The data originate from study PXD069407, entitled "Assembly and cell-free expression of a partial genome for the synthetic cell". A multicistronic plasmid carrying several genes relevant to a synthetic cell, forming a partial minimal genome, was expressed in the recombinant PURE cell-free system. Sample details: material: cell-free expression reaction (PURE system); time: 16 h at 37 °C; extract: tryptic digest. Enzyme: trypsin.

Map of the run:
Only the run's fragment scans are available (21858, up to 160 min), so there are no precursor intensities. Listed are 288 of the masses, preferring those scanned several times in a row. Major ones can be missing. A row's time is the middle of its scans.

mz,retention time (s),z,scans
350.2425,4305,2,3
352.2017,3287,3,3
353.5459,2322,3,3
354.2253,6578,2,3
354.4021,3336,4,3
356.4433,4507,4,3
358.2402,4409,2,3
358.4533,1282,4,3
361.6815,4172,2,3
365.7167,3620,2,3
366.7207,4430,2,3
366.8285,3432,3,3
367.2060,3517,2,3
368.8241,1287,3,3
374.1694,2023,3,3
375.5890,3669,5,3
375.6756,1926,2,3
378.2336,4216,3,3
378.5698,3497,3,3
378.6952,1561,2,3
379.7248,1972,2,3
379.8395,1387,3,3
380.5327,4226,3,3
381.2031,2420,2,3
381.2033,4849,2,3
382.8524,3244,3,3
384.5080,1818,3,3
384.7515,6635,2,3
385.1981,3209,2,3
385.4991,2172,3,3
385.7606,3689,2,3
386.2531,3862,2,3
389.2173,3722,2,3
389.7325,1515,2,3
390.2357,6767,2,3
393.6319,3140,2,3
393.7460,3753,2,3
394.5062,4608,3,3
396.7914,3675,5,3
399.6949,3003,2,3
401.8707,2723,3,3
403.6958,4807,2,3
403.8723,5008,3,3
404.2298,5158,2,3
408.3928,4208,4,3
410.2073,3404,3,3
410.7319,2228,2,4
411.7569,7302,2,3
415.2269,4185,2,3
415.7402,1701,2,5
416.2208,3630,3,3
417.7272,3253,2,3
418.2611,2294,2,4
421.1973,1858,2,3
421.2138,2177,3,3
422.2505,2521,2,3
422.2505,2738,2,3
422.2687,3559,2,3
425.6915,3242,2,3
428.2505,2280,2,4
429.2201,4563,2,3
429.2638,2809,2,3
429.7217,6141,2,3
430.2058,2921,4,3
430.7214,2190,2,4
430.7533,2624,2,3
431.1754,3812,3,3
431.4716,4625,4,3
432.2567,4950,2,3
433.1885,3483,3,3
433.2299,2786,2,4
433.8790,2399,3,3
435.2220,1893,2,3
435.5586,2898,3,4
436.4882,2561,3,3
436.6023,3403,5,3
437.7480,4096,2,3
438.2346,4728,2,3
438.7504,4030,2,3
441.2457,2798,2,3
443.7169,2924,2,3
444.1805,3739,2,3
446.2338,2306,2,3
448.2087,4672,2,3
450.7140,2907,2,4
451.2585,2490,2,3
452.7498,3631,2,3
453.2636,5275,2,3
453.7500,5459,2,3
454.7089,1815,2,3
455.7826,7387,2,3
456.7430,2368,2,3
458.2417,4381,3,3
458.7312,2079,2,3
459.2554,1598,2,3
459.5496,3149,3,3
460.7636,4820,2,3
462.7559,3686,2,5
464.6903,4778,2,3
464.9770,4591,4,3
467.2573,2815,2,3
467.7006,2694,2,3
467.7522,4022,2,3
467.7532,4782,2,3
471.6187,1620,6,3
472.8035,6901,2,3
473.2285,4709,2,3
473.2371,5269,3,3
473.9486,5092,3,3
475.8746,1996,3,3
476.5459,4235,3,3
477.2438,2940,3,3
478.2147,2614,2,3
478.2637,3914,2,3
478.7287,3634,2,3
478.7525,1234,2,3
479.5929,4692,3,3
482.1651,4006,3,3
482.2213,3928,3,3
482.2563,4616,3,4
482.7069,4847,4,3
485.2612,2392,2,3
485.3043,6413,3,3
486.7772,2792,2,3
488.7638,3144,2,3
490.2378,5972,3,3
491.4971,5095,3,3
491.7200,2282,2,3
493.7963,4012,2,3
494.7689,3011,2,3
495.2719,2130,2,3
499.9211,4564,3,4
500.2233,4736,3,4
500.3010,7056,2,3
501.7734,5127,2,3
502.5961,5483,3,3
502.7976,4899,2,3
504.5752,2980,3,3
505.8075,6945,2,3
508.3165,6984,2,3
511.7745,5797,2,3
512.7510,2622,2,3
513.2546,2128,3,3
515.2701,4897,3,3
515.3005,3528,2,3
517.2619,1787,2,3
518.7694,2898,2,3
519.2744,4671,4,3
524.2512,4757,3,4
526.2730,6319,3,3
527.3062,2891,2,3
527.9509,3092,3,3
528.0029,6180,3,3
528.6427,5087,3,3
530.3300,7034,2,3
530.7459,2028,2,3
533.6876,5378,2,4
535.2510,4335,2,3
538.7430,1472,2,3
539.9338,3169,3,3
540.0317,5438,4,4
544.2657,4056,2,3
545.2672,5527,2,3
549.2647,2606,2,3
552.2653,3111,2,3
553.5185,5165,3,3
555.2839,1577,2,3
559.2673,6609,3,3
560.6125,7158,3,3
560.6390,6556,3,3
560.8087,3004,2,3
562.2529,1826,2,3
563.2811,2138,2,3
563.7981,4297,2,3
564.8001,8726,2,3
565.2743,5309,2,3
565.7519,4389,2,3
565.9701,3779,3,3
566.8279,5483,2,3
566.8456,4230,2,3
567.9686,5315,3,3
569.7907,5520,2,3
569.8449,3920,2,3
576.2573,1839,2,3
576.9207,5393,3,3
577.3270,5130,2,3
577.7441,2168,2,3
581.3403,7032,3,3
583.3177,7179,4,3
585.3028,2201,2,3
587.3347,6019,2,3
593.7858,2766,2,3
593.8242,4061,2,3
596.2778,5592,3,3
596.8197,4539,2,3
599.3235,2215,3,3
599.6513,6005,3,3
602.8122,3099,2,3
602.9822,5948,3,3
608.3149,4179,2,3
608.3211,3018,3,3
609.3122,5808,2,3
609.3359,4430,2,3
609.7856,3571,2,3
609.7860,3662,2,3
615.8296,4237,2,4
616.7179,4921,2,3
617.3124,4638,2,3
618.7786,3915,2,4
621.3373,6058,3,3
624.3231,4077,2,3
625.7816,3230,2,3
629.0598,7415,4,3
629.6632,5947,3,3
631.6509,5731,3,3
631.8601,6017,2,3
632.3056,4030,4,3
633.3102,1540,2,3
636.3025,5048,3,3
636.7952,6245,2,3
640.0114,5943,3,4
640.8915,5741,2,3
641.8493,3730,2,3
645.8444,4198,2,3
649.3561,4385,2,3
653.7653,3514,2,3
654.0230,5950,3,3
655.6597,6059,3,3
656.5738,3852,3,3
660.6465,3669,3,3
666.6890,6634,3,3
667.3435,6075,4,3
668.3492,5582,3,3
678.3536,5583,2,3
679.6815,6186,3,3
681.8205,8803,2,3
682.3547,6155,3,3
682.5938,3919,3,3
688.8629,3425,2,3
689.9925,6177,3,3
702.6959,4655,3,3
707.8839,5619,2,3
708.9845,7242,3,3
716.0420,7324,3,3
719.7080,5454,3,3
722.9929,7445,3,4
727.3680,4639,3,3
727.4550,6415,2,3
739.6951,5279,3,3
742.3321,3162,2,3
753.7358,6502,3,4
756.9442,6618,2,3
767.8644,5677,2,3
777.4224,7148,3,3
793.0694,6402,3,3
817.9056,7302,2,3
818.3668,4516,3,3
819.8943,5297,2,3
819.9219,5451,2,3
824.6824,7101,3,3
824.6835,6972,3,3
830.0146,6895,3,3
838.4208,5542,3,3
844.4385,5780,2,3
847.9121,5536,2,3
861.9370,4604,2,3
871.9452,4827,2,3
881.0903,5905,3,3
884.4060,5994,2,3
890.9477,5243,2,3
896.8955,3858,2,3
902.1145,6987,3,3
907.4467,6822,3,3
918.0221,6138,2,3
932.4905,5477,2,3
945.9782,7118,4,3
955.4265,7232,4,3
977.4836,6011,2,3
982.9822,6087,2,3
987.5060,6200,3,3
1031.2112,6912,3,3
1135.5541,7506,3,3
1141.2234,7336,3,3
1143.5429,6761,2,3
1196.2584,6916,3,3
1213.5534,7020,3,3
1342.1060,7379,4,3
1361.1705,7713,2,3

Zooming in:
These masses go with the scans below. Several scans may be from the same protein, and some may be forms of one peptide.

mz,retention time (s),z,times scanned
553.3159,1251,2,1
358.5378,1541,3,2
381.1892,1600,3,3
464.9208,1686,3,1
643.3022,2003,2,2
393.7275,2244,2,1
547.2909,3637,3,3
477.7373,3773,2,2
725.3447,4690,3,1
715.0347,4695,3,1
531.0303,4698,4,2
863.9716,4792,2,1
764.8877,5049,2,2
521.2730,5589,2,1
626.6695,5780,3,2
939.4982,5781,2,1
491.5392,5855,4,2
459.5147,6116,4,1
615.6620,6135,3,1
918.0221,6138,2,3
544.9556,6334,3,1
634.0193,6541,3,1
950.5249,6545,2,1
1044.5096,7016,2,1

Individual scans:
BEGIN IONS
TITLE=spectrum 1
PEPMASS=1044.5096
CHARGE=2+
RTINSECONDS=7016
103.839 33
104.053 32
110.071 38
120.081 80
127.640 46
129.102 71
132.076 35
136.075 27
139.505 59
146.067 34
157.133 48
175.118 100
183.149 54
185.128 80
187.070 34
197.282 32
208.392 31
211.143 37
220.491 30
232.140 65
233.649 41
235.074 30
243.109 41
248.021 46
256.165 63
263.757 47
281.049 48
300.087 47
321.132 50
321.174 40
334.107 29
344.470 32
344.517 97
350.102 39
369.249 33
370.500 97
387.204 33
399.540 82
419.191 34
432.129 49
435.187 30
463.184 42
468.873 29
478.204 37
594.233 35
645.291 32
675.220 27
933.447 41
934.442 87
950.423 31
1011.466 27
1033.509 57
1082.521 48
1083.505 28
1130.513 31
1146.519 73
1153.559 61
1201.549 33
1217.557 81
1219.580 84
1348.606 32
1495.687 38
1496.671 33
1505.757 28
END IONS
Peptide call: no reliable match

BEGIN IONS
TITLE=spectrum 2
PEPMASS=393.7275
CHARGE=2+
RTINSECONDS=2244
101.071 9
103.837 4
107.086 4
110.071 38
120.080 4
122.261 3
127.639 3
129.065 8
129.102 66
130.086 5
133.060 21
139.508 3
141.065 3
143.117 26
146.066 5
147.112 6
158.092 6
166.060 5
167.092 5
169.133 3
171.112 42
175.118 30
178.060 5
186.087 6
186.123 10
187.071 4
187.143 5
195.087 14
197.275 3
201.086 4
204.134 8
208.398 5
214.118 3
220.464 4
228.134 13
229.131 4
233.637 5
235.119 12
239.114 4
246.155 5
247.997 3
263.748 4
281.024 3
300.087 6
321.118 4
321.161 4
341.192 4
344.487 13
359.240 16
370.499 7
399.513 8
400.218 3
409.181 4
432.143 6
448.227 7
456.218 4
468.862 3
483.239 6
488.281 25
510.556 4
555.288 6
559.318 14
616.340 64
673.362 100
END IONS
Peptide call: LGGAEIAR - very strong, 99%
From: Small ribosomal subunit protein uS3 (rpsC, P0A7V5, Escherichia coli)
Assigned peaks: 101.07 GA-CO internal, 129.07 GA internal, 143.12 a2, 158.09 y1-NH3, 171.11 b2, 175.12 y1, 186.09 GGA internal, 201.09 AE internal, 228.13 b3, 229.13 y2-NH3, 246.16 y2, 359.24 y3, 488.28 y4, 559.32 y5, 616.34 y6, 673.36 y7

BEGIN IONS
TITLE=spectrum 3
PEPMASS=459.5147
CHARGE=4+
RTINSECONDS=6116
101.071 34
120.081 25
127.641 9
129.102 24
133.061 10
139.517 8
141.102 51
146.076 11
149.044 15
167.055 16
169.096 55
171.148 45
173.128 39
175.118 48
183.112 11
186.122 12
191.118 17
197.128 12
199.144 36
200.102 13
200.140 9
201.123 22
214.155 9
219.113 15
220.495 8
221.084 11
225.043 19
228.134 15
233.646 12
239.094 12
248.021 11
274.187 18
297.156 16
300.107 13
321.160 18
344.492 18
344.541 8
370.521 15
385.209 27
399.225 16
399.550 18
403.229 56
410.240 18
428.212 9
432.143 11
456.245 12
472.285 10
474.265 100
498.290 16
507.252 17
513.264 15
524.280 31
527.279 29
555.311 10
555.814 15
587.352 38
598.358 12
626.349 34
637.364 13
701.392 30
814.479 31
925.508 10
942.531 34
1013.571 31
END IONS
Peptide call: VVADIAGVPAQINIAEVR - very strong, 99%
From: Small ribosomal subunit protein uS3 (rpsC, P0A7V5, Escherichia coli)
Assigned peaks: 101.07 immonium Q, 141.10 PA-CO internal, 169.10 PA internal, 171.15 a2, 175.12 y1, 197.13 VP internal, 199.14 b2, 200.10 AQ internal, 200.14 IN-CO internal, 228.13 IN internal, 274.19 y2, 297.16 PAQ internal, 385.21 b4, 399.23 y7-NH3(2+), 403.23 y3, 410.24 PAQI internal, 428.21 NIAE internal, 474.27 y4, 498.29 b5, 524.28 PAQIN internal, 555.81 y10(2+), 587.35 y5, 598.36 a7, 626.35 b7, 637.36 PAQINI internal, 701.39 y6, 814.48 y7, 925.51 y8-NH3, 942.53 y8, 1013.57 y9

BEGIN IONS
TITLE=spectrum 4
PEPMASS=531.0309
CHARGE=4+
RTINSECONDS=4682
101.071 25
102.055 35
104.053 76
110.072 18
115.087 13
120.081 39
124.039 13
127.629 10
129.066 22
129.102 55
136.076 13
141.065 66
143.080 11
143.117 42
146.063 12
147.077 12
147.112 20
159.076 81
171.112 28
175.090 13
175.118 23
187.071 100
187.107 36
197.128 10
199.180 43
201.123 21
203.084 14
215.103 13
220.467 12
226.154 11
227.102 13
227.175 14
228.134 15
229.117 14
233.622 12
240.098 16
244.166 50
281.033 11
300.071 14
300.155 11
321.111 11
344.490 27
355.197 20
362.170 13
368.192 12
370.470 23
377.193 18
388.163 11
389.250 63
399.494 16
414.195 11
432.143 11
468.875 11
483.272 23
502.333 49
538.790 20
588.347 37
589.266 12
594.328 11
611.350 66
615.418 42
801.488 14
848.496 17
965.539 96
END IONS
Peptide call: GEILGGMAAVEQPEKPAAQPK - strong, 90%
From: Small ribosomal subunit protein uS3 (rpsC, P0A7V5, Escherichia coli)
Assigned peaks: 101.07 immonium Q, 102.06 immonium E, 104.05 immonium M, 129.10 y1-H2O, 147.11 y1, 159.08 a2, 187.07 b2, 226.15 y2-H2O, 228.13 LGG internal, 244.17 y2, 300.16 b3, 355.20 y3-NH3, 368.19 PAAQ internal, 483.27 y9(2+), 538.79 y10-NH3(2+), 594.33 y6-NH3, 611.35 y6, 965.54 y9

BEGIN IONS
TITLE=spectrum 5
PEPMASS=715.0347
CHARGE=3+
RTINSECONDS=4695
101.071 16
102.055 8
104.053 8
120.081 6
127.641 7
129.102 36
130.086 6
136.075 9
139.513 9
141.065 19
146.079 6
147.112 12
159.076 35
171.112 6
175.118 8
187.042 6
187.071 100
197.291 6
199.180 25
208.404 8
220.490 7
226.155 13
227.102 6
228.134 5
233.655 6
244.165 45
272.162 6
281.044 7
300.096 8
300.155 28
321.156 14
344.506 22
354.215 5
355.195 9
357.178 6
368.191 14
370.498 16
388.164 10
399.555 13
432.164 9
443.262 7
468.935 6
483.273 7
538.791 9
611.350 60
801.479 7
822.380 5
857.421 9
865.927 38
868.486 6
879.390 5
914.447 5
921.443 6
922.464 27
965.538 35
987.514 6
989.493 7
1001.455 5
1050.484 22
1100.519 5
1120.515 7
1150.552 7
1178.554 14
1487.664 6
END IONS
Peptide call: none found

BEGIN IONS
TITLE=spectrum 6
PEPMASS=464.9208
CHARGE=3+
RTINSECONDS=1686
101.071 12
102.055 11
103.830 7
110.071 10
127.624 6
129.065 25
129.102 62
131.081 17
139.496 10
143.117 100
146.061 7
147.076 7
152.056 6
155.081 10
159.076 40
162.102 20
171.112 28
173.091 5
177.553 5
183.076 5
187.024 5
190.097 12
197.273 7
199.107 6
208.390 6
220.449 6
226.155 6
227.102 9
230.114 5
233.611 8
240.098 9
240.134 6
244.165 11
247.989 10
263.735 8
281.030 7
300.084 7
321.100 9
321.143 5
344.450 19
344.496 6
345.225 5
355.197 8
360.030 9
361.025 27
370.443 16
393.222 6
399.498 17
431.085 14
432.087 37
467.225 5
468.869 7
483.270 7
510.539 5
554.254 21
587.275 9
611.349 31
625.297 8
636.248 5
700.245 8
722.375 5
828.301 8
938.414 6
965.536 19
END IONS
Relative to scan 4, this peptide measures about 728.35 Da lighter. The peaks in common include that scan's y2, y6, y9 and y9(2+).
Peptide call: AVEQPEKPAAQPK - moderate, 65% / anything else - very weak, 35%
From: Small ribosomal subunit protein uS3 (rpsC, P0A7V5, Escherichia coli), if the peptide is right
Assigned peaks: 101.07 immonium Q, 102.06 immonium E, 129.10 y1-H2O, 143.12 a2, 171.11 b2, 226.16 y2-H2O, 240.13 PAA internal, 244.17 y2, 355.20 y3-NH3, 483.27 y9(2+), 611.35 y6, 965.54 y9

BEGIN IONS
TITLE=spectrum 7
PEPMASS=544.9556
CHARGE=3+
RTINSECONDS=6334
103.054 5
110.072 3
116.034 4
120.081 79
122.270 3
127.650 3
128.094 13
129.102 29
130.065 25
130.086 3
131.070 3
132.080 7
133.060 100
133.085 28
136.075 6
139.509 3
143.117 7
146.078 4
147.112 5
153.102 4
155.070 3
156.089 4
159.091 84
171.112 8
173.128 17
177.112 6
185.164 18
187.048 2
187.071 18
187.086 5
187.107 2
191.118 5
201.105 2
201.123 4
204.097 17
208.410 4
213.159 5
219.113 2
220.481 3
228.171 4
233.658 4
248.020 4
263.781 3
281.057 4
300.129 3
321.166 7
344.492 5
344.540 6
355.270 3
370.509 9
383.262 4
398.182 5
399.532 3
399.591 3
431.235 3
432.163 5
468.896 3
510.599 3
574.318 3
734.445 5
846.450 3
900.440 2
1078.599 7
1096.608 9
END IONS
Peptide call: LGIVKPWNSTWFAN - moderate, 75% / anything else - very weak, 25%
From: Small ribosomal subunit protein uS3 (rpsC, P0A7V5, Escherichia coli), if the peptide is right
Assigned peaks: 116.03 y1-NH3, 120.08 immonium F, 133.06 y1, 143.12 a2, 153.10 b2-H2O, 159.09 immonium W, 171.11 b2, 185.16 IV-CO internal, 187.07 y2-NH3, 191.12 FA-CO internal, 204.10 y2, 213.16 IV internal, 219.11 FA internal, 228.17 VK internal, 355.27 a4, 383.26 b4, 398.18 PWN internal, 1078.60 b10-H2O, 1096.61 b10

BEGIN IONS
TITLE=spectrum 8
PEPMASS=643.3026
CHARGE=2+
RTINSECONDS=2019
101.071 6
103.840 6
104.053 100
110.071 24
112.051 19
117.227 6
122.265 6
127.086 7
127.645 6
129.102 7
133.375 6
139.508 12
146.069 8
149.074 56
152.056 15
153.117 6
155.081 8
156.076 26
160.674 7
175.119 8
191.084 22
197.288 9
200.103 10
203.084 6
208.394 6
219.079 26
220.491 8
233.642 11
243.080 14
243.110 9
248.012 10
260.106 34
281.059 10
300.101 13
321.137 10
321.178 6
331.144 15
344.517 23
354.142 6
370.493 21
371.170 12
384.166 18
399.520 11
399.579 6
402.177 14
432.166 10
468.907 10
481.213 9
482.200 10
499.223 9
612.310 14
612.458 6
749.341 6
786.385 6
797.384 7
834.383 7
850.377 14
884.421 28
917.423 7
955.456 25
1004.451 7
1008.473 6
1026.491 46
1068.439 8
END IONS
Peptide call: MQAASGQLQQSH - very strong, 99%
From: Large ribosomal subunit protein uL29 (rpmC, P0A7M8, Escherichia coli)
Assigned peaks: 101.07 immonium Q, 104.05 immonium M, 110.07 immonium H, 156.08 y1, 200.10 QA internal, 243.08 b2-NH3, 243.11 y2, 260.11 b2, 331.14 b3, 354.14 y3-NH3, 371.17 y3, 384.17 b4-H2O, 402.18 b4, 481.21 y4-H2O, 482.20 y4-NH3, 499.22 y4, 612.31 y5, 797.38 y7, 884.42 y8, 955.46 y9, 1008.47 y10-H2O, 1026.49 y10

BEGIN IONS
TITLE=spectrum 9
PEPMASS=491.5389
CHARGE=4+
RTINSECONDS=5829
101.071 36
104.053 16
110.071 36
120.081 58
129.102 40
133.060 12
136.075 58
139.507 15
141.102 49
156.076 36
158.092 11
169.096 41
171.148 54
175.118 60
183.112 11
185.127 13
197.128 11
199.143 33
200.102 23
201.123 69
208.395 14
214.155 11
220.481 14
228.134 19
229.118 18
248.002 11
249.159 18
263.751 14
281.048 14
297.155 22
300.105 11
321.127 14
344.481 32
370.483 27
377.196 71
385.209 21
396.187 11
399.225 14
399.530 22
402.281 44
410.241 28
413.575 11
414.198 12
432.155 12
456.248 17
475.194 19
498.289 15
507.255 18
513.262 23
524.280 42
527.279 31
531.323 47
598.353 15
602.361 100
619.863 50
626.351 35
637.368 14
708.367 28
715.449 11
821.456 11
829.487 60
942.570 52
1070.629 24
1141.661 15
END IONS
Compared with scan 3, the neutral mass is about 128.10 Da heavier. Recurring here: that scan's b2, b4, b5 and b7. Shifted by that mass: that scan's y2 to 402.28 (y3 here), y3 to 531.32 (y4 here), y4 to 602.36 (y5 here), y5 to 715.45 (y6 here), y6 to 829.49 (y7 here).
Peptide call: VVADIAGVPAQINIAEVRK - very strong, 99%
From: Small ribosomal subunit protein uS3 (rpsC, P0A7V5, Escherichia coli)
Assigned peaks: 101.07 immonium Q, 129.10 y1-H2O, 171.15 a2, 199.14 b2, 228.13 AGV internal, 297.16 PAQ internal, 385.21 b4, 399.23 VADI internal, 402.28 y3, 410.24 PAQI internal, 413.58 y11(3+), 498.29 b5, 524.28 PAQIN internal, 531.32 y4, 598.35 a7, 602.36 y5, 619.86 y11(2+), 626.35 b7, 637.37 PAQINI internal, 715.45 y6, 829.49 y7, 942.57 y8, 1070.63 y9, 1141.66 y10

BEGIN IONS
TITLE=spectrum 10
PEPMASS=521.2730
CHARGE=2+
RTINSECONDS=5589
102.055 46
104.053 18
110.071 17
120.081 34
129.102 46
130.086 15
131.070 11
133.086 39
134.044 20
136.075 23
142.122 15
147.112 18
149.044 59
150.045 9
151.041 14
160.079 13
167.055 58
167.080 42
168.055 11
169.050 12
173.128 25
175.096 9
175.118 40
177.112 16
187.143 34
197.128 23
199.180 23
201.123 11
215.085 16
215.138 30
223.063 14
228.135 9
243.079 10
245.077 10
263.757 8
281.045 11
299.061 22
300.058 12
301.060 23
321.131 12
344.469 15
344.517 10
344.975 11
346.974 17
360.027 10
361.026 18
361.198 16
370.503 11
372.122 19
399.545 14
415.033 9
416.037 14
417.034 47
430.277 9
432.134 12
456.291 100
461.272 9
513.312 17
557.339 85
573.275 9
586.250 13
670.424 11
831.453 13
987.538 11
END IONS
Peptide call: (pyro)-QMEITPAIR - very strong, 99%
From: Ribosome-associated factor Y (yfiA, P0AD51, Escherichia coli)
Assigned peaks: 102.06 immonium E, 104.05 immonium M, 175.12 y1, 215.09 a2, 243.08 b2, 372.12 b3, 456.29 y4, 557.34 y5, 586.25 b5, 670.42 y6

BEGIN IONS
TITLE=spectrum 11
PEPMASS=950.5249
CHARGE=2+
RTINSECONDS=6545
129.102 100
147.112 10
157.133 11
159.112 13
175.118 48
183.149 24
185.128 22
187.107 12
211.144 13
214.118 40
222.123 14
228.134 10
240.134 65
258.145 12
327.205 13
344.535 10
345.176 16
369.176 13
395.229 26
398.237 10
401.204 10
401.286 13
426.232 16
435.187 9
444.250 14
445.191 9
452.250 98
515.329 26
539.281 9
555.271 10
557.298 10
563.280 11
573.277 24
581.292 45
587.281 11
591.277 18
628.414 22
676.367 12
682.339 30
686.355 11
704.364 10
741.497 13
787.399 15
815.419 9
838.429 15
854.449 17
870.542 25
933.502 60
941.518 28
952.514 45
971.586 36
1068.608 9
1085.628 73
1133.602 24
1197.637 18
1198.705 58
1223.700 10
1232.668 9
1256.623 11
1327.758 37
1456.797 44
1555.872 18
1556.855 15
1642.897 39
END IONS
Peptide call: EKSVEELNTELLNLLR - very strong, 99%
From: Large ribosomal subunit protein uL29 (rpmC, P0A7M8, Escherichia coli)
Assigned peaks: 159.11 SV-CO internal, 175.12 y1, 187.11 SV internal, 228.13 LN internal, 240.13 b2-H2O, 258.15 b2, 345.18 b3, 401.29 y3, 426.23 b4-H2O, 444.25 b4, 445.19 SVEE internal, 515.33 y4, 555.27 b5-H2O, 628.41 y5, 741.50 y6, 815.42 b7, 854.45 b15-H2O(2+), 870.54 y7, 941.52 p-H2O(2+), 971.59 y8, 1068.61 y9-NH3, 1085.63 y9, 1198.71 y10, 1327.76 y11, 1456.80 y12, 1555.87 y13, 1642.90 y14

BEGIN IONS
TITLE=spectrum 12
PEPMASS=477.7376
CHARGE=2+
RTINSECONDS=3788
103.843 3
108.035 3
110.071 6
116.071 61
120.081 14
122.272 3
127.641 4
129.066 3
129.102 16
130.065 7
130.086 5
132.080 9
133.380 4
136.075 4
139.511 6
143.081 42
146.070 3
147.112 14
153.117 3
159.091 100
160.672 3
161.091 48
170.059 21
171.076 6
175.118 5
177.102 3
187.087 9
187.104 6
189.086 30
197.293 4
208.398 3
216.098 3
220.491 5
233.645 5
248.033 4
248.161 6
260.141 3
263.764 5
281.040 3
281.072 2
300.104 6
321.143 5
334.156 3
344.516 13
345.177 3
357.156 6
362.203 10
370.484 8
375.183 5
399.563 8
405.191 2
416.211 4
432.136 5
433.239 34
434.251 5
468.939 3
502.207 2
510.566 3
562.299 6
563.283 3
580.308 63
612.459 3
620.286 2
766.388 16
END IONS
Peptide call: STWFANTK - very strong, 99%
From: Small ribosomal subunit protein uS3 (rpsC, P0A7V5, Escherichia coli)
Assigned peaks: 120.08 immonium F, 129.10 y1-H2O, 130.09 y1-NH3, 147.11 y1, 159.09 immonium W, 161.09 a2, 171.08 b2-H2O, 189.09 b2, 216.10 NT internal, 248.16 y2, 334.16 WF internal, 345.18 y3-NH3, 357.16 b3-H2O, 362.20 y3, 375.18 y6-NH3(2+), 405.19 WFA internal, 416.21 y4-NH3, 433.24 y4, 562.30 y5-H2O, 563.28 y5-NH3, 580.31 y5, 766.39 y6

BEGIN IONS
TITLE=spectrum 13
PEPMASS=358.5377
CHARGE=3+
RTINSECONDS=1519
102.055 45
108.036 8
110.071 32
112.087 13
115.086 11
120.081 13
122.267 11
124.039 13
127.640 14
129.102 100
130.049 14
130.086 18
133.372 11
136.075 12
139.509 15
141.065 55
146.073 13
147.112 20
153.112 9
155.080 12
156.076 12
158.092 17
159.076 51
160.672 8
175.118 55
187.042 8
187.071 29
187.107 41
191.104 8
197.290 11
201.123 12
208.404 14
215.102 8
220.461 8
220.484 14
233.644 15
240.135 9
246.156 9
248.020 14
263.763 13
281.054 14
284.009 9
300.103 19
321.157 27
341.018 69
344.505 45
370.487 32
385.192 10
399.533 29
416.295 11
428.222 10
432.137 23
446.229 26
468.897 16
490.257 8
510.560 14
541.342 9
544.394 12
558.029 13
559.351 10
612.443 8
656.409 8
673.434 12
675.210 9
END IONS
Peptide call: GEDVEKLRK - strong, 90%
From: Small ribosomal subunit protein uS3 (rpsC, P0A7V5, Escherichia coli)
Assigned peaks: 102.06 immonium E, 112.09 immonium R-NH3, 129.10 y1-H2O, 130.09 y1-NH3, 147.11 y1, 159.08 a2, 187.07 b2, 416.30 y3, 544.39 y4, 656.41 y5-NH3, 673.43 y5

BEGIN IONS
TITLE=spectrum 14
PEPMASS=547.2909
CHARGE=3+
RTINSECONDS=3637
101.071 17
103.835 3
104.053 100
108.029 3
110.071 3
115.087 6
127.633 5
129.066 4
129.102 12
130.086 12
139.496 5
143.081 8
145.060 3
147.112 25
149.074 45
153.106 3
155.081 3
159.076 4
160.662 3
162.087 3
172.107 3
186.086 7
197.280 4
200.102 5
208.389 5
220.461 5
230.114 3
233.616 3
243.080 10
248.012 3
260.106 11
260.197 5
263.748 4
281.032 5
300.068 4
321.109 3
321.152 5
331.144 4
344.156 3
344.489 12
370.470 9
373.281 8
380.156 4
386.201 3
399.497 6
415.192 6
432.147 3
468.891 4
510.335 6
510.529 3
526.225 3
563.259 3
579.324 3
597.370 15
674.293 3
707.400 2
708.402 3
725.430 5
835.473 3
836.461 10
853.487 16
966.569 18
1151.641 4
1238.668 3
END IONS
Relative to scan 8, the neutral mass is about 354.26 Da heavier. Recurring here: that scan's b2 and b3. Shifted by that mass: scan 8's y1 to 510.34 (y4 here), y2 to 597.37 (y5 here), y3 to 725.43 (y6 here), y4 to 853.49 (y7 here), y5 to 966.57 (y8 here).
Peptide call: MQAASGQLQQSHLLK - very strong, 99%
From: Large ribosomal subunit protein uL29 (rpmC, P0A7M8, Escherichia coli)
Assigned peaks: 101.07 immonium Q, 104.05 immonium M, 110.07 immonium H, 115.09 AA-CO internal, 129.10 y1-H2O, 130.09 y1-NH3, 143.08 AA internal, 145.06 SG internal, 147.11 y1, 159.08 AS internal, 172.11 QA-CO internal, 186.09 GQ internal, 200.10 QA internal, 230.11 AAS internal, 243.08 b2-NH3, 260.11 b2, 260.20 y2, 331.14 b3, 344.16 QQS internal, 373.28 y3, 386.20 SGQL internal, 510.34 y4, 597.37 y5, 674.29 b7, 708.40 y6-NH3, 725.43 y6, 835.47 y7-H2O, 836.46 y7-NH3, 853.49 y7, 966.57 y8, 1151.64 y10, 1238.67 y11

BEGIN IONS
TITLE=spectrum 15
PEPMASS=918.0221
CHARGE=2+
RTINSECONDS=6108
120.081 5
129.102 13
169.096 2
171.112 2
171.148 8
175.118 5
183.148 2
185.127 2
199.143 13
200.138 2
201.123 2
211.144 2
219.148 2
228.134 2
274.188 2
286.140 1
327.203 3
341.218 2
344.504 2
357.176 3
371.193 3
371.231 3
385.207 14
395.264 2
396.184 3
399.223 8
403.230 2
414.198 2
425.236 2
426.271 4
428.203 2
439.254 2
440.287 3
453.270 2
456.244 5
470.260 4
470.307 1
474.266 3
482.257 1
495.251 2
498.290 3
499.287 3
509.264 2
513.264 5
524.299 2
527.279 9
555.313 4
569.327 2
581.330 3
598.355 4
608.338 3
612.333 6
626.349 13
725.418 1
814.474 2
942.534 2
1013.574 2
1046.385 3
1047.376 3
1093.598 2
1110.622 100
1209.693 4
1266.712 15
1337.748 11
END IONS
The same neutral mass as scan 3, in a different charge state and at about the same time. Recurring here: scan 3's b7, y1, y2, y3, y4, y7, y8 and y9.
Peptide call: VVADIAGVPAQINIAEVR - very strong, 99%
From: Small ribosomal subunit protein uS3 (rpsC, P0A7V5, Escherichia coli)
Assigned peaks: 169.10 PA internal, 171.11 VA internal, 171.15 a2, 175.12 y1, 185.13 IA internal, 199.14 b2, 200.14 IN-CO internal, 228.13 IN internal, 274.19 y2, 286.14 VAD internal, 341.22 INI internal, 357.18 DIAG internal, 371.19 ADIA internal, 385.21 b4, 399.22 VADI internal, 403.23 y3, 474.27 y4, 498.29 b5, 569.33 b6, 598.36 a7, 608.34 b7-H2O, 626.35 b7, 725.42 b8, 814.47 y7, 942.53 y8, 1013.57 y9, 1093.60 y10-NH3, 1110.62 y10, 1209.69 y11, 1266.71 y12, 1337.75 y13

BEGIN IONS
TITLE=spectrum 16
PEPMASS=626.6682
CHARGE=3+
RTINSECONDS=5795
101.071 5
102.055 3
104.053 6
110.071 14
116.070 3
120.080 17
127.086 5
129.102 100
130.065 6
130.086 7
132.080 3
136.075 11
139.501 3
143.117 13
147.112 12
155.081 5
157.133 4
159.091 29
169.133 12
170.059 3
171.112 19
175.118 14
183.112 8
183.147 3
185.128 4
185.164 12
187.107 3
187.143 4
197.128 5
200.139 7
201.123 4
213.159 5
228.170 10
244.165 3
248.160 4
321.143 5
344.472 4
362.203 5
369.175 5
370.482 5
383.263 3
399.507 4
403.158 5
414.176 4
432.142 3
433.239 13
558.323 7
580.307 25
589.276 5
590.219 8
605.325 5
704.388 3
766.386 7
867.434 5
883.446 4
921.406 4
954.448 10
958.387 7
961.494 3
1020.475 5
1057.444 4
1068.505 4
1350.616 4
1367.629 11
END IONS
Against scan 12, this peptide measures about 923.52 Da heavier. The peaks in common include scan 12's y1, y2, y3, y4, y5 and y6.
Peptide call: LGIVKPW(ox)NSTWFANTK - moderate, 65% / LGIVKP(ox)WNSTWFANTK - very weak, 10% / anything else - very weak, 25%
From: Small ribosomal subunit protein uS3 (rpsC, P0A7V5, Escherichia coli), if the peptide is right
Assigned peaks under the best match: 116.07 y2-NH3(2+), 120.08 immonium F, 129.10 y1-H2O, 130.09 y1-NH3, 143.12 a2, 147.11 y1, 159.09 immonium W, 171.11 b2, 248.16 y2, 362.20 y3, 383.26 b4, 414.18 PW(ox)N internal, 433.24 y4, 580.31 y5, 766.39 y6, 867.43 y7, 1068.51 y9, 1350.62 y11-NH3, 1367.63 y11

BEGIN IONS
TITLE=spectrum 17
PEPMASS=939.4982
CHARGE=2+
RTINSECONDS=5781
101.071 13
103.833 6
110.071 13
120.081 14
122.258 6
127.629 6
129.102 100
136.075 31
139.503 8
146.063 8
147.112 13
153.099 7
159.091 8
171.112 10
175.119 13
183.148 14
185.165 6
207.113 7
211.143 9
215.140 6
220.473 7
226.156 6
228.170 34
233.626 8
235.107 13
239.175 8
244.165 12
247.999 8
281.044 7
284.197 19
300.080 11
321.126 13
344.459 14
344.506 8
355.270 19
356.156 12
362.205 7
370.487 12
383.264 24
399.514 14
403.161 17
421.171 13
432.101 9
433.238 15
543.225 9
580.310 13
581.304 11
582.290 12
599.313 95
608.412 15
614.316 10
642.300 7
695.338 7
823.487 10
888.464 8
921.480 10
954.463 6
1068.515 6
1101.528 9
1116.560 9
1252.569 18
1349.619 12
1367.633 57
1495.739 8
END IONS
Compared with scan 12, the neutral mass is about 923.52 Da heavier. Shared peaks include that scan's y1, y3, y4 and y5.
Peptide call: LGIVKPW(ox)NSTWFANTK - strong, 85% / anything else - very weak, 15%
From: Small ribosomal subunit protein uS3 (rpsC, P0A7V5, Escherichia coli)
Assigned peaks: 120.08 immonium F, 129.10 y1-H2O, 147.11 y1, 159.09 immonium W, 171.11 b2, 284.20 b3, 355.27 a4, 362.21 y3, 383.26 b4, 433.24 y4, 580.31 y5, 608.41 b6, 954.46 y8, 1068.52 y9, 1252.57 y10-H2O, 1349.62 y11-H2O, 1367.63 y11, 1495.74 y12

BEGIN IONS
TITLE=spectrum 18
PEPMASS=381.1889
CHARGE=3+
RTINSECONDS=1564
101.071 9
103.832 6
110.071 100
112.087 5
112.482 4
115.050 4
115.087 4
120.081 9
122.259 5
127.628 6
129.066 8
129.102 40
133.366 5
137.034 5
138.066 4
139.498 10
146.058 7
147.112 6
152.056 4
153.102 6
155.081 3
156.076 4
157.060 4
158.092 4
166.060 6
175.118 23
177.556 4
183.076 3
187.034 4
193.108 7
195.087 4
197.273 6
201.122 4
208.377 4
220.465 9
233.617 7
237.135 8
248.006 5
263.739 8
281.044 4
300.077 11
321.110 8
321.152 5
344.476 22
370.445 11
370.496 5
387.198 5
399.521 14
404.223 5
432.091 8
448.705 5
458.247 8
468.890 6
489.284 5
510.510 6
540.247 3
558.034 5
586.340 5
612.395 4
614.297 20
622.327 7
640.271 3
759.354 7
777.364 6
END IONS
Peptide call: not identified

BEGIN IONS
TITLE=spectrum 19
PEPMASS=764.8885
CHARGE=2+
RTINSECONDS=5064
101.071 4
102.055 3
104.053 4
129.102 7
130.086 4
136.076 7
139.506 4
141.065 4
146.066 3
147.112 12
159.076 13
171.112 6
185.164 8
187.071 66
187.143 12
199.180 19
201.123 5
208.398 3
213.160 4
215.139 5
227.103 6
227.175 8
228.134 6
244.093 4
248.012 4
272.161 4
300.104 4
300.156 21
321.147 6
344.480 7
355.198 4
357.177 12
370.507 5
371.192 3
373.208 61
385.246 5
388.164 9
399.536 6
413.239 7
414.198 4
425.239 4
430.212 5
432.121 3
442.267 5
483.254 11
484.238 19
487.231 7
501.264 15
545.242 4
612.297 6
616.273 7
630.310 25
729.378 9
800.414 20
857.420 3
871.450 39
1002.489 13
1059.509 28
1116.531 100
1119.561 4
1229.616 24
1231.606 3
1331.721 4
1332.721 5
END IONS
Relative to scan 4, the neutral mass is about 592.33 Da lighter. The peaks in common include scan 4's b2, b3 and y1. Moved by the same mass: that scan's y9 to 373.21 (y3 here).
Peptide call: GEILGGMAAVEQPEK - very strong, 99%
From: Small ribosomal subunit protein uS3 (rpsC, P0A7V5, Escherichia coli)
Assigned peaks: 101.07 immonium Q, 102.06 immonium E, 104.05 immonium M, 129.10 y1-H2O, 130.09 y1-NH3, 147.11 y1, 159.08 a2, 171.11 LG internal, 187.07 b2, 199.18 IL-CO internal, 227.10 PE internal, 227.18 IL internal, 228.13 LGG internal, 272.16 a3, 300.16 b3, 355.20 y3-H2O, 357.18 VEQ internal, 371.19 AAVE internal, 373.21 y3, 385.25 a4, 413.24 b4, 483.25 y4-H2O, 484.24 y4-NH3, 501.26 y4, 612.30 y5-H2O, 630.31 y5, 729.38 y6, 800.41 y7, 871.45 y8, 1002.49 y9, 1059.51 y10, 1116.53 y11, 1229.62 y12

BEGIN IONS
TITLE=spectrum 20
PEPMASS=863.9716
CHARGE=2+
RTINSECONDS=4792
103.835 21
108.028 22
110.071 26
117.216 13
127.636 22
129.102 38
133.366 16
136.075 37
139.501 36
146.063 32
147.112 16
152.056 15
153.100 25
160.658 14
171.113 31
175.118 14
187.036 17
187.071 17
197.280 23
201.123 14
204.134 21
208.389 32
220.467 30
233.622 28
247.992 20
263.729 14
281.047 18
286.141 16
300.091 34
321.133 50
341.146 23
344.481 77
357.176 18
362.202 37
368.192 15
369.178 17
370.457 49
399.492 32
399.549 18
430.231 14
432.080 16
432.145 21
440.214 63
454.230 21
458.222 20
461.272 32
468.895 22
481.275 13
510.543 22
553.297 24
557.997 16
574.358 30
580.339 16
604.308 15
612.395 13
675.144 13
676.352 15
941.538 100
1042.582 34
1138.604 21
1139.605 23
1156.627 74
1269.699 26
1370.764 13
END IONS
Peptide call: VADATINTPNGVLVASGK - very strong, 99%
From: Ribosome-associated factor Y (yfiA, P0AD51, Escherichia coli)
Assigned peaks: 129.10 y1-H2O, 147.11 y1, 153.10 b2-H2O, 171.11 b2, 204.13 y2, 286.14 b3, 357.18 b4, 362.20 y4, 368.19 PNGV internal, 430.23 a5, 440.21 b5-H2O, 458.22 b5, 461.27 y5, 481.28 PNGVL internal, 553.30 b6-H2O, 574.36 y6, 941.54 y10, 1042.58 y11, 1138.60 y12-H2O, 1139.61 y12-NH3, 1156.63 y12, 1269.70 y13, 1370.76 y14

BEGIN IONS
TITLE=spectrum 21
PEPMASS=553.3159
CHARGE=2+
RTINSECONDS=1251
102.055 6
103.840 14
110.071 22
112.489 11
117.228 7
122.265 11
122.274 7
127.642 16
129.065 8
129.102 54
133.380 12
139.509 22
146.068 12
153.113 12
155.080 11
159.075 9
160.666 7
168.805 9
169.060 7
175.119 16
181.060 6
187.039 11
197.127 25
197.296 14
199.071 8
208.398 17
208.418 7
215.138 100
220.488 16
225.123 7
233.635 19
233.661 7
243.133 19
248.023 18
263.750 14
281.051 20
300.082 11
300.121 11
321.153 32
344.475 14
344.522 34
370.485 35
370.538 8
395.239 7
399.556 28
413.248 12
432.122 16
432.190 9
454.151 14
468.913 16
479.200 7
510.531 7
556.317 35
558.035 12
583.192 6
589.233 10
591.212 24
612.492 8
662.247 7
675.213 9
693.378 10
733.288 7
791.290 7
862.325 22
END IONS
Peptide call: GQKVHPNGIR - strong, 90%
From: Small ribosomal subunit protein uS3 (rpsC, P0A7V5, Escherichia coli)
Assigned peaks: 110.07 immonium H, 169.06 b2-NH3, 175.12 y1, 395.24 b4-H2O, 413.25 b4, 556.32 y5, 693.38 y6

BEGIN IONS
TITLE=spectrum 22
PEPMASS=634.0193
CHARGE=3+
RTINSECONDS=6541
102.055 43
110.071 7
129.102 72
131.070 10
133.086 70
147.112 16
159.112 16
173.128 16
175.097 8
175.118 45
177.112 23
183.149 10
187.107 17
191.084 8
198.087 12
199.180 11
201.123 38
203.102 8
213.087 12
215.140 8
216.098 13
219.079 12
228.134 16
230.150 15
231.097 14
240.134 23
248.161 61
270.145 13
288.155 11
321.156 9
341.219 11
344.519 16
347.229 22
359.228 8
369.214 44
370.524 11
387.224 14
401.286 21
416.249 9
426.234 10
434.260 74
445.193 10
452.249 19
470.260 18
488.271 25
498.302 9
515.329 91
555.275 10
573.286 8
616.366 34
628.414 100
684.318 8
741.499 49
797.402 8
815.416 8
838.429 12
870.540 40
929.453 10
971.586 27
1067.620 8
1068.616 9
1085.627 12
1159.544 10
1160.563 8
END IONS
The same neutral mass as scan 11, at another charge and at about the same time. Recurring here: scan 11's y1, y3, y4, y5, y6, y7, y8 and y9.
Peptide call: EKSVEELNTELLNLLR - very strong, 99%
From: Large ribosomal subunit protein uL29 (rpmC, P0A7M8, Escherichia coli)
Assigned peaks: 102.06 a1, 175.12 y1, 230.15 a2, 240.13 b2-H2O, 341.22 LLN internal, 401.29 y3, 426.23 b4-H2O, 445.19 SVEE internal, 470.26 ELLN internal, 498.30 y4-NH3, 515.33 y4, 555.28 b5-H2O, 573.29 b5, 628.41 y5, 684.32 b6-H2O, 741.50 y6, 797.40 b7-H2O, 815.42 b7, 870.54 y7, 929.45 b8, 971.59 y8, 1067.62 y9-H2O, 1068.62 y9-H2O iso1, 1085.63 y9, 1159.54 b10

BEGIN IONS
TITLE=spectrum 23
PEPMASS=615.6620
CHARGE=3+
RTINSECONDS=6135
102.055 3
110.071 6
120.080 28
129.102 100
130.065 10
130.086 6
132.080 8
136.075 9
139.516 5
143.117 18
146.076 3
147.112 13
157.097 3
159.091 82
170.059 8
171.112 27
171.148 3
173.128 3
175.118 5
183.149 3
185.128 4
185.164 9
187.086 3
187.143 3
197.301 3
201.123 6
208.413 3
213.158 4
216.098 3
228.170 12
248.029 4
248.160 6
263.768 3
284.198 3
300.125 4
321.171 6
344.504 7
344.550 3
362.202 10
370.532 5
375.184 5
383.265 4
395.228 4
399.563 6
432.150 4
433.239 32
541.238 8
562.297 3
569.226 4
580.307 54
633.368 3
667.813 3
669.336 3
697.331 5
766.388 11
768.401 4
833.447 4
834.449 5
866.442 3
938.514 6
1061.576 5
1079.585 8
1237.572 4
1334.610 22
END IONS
Against scan 17, this peptide measures about 33.02 Da lighter. The peaks in common include scan 17's b2, b3, b4, y1, y3, y4 and y5. Shifted by that mass: scan 17's y11 to 1334.61.
Peptide call: LGIVKPWN(-nh3)STWFANTK - moderate, 70% / anything else - very weak, 30%
From: Small ribosomal subunit protein uS3 (rpsC, P0A7V5, Escherichia coli), if the peptide is right
Assigned peaks: 120.08 immonium F, 129.10 y1-H2O, 130.09 y1-NH3, 143.12 a2, 147.11 y1, 159.09 immonium W, 171.11 b2, 185.16 IV-CO internal, 213.16 IV internal, 216.10 NT internal, 228.17 VK internal, 248.16 y2, 284.20 b3, 362.20 y3, 375.18 y6-NH3(2+), 383.27 b4, 433.24 y4, 562.30 y5-H2O, 580.31 y5, 667.81 y11(2+), 766.39 y6, 866.44 y15(2+), 1061.58 b10-H2O, 1079.59 b10, 1237.57 y10, 1334.61 y11

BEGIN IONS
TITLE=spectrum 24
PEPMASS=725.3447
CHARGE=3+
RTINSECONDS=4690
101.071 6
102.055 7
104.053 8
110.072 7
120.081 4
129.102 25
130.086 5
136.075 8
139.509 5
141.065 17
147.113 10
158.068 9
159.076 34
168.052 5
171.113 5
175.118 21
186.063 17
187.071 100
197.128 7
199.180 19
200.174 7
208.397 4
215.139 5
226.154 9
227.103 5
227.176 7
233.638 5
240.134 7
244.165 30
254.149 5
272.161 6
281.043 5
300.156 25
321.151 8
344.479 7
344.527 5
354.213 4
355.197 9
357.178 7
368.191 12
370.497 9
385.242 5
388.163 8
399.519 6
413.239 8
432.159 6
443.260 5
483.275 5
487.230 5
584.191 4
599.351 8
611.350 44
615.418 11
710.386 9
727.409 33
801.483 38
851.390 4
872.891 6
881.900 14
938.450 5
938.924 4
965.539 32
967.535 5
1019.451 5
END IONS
Peptide call: GEILGGMAAVEQPEKPAAQPK + an iron(III) ion in place of three protons (+52.911 Da) (site open) - weak, 40% / anything else - weak, 60%
From: Small ribosomal subunit protein uS3 (rpsC, P0A7V5, Escherichia coli), if the peptide is right
Assigned peaks: 101.07 immonium Q, 102.06 immonium E, 104.05 immonium M, 129.10 y1-H2O, 130.09 y1-NH3, 147.11 y1, 159.08 a2, 171.11 LG internal, 187.07 b2, 199.18 IL-CO internal, 226.15 y2-H2O, 227.10 PE internal, 227.18 IL internal, 240.13 PAA internal, 244.17 y2, 272.16 a3, 300.16 b3, 354.21 y3-H2O, 355.20 y3-NH3, 368.19 PAAQ internal, 385.24 a4, 413.24 b4, 443.26 y4, 483.28 y9(2+), 611.35 y6, 965.54 y9

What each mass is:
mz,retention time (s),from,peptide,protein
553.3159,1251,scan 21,GQKVHPNGIR,rpsC
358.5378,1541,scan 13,GEDVEKLRK,rpsC
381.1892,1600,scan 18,not assigned,-
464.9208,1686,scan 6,AVEQPEKPAAQPK (uncertain),"rpsC, if the peptide is right"
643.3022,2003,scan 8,MQAASGQLQQSH,rpmC
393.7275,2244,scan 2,LGGAEIAR,rpsC
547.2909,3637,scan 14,MQAASGQLQQSHLLK,rpmC
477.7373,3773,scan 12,STWFANTK,rpsC
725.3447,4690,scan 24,GEILGGMAAVEQPEKPAAQPK with an iron(III) ion in place of three protons (+52.911 Da); the site is not settled (only a guess),"rpsC, if the peptide is right"
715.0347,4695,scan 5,not assigned,-
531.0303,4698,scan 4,GEILGGMAAVEQPEKPAAQPK,rpsC
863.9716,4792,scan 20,VADATINTPNGVLVASGK,yfiA
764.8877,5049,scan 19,GEILGGMAAVEQPEK,rpsC
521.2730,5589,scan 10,(pyro)-QMEITPAIR,yfiA
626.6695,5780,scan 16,LGIVKPW(ox)NSTWFANTK (uncertain),"rpsC, if the peptide is right"
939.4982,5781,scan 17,LGIVKPW(ox)NSTWFANTK,rpsC
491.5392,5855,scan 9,VVADIAGVPAQINIAEVRK,rpsC
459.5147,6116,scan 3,VVADIAGVPAQINIAEVR,rpsC
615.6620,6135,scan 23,LGIVKPWN(-nh3)STWFANTK (uncertain),"rpsC, if the peptide is right"
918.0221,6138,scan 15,VVADIAGVPAQINIAEVR,rpsC
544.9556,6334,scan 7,LGIVKPWNSTWFAN (uncertain),"rpsC, if the peptide is right"
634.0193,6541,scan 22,EKSVEELNTELLNLLR,rpmC
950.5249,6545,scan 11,EKSVEELNTELLNLLR,rpmC
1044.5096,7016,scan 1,not assigned,-

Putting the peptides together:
- Scans 2, 3, 4, 9, 12, 13, 15, 17, 19 and 21: 9 peptides of Small ribosomal subunit protein uS3 (rpsC, P0A7V5, Escherichia coli). These scans cover residues 2-27, 81-108, 157-164 and 205-225 of its 233 residues. Scans 6, 7, 16, 23 and 24 may belong here too.
- Scans 8, 11, 14 and 22: 3 peptides of Large ribosomal subunit protein uL29 (rpmC, P0A7M8, Escherichia coli). These scans cover residues 8-23 and 30-44 of its 63 residues.
- Scans 10 and 20: 2 peptides of Ribosome-associated factor Y (yfiA, P0AD51, Escherichia coli). These scans cover residues 9-17 and 49-66 of its 113 residues.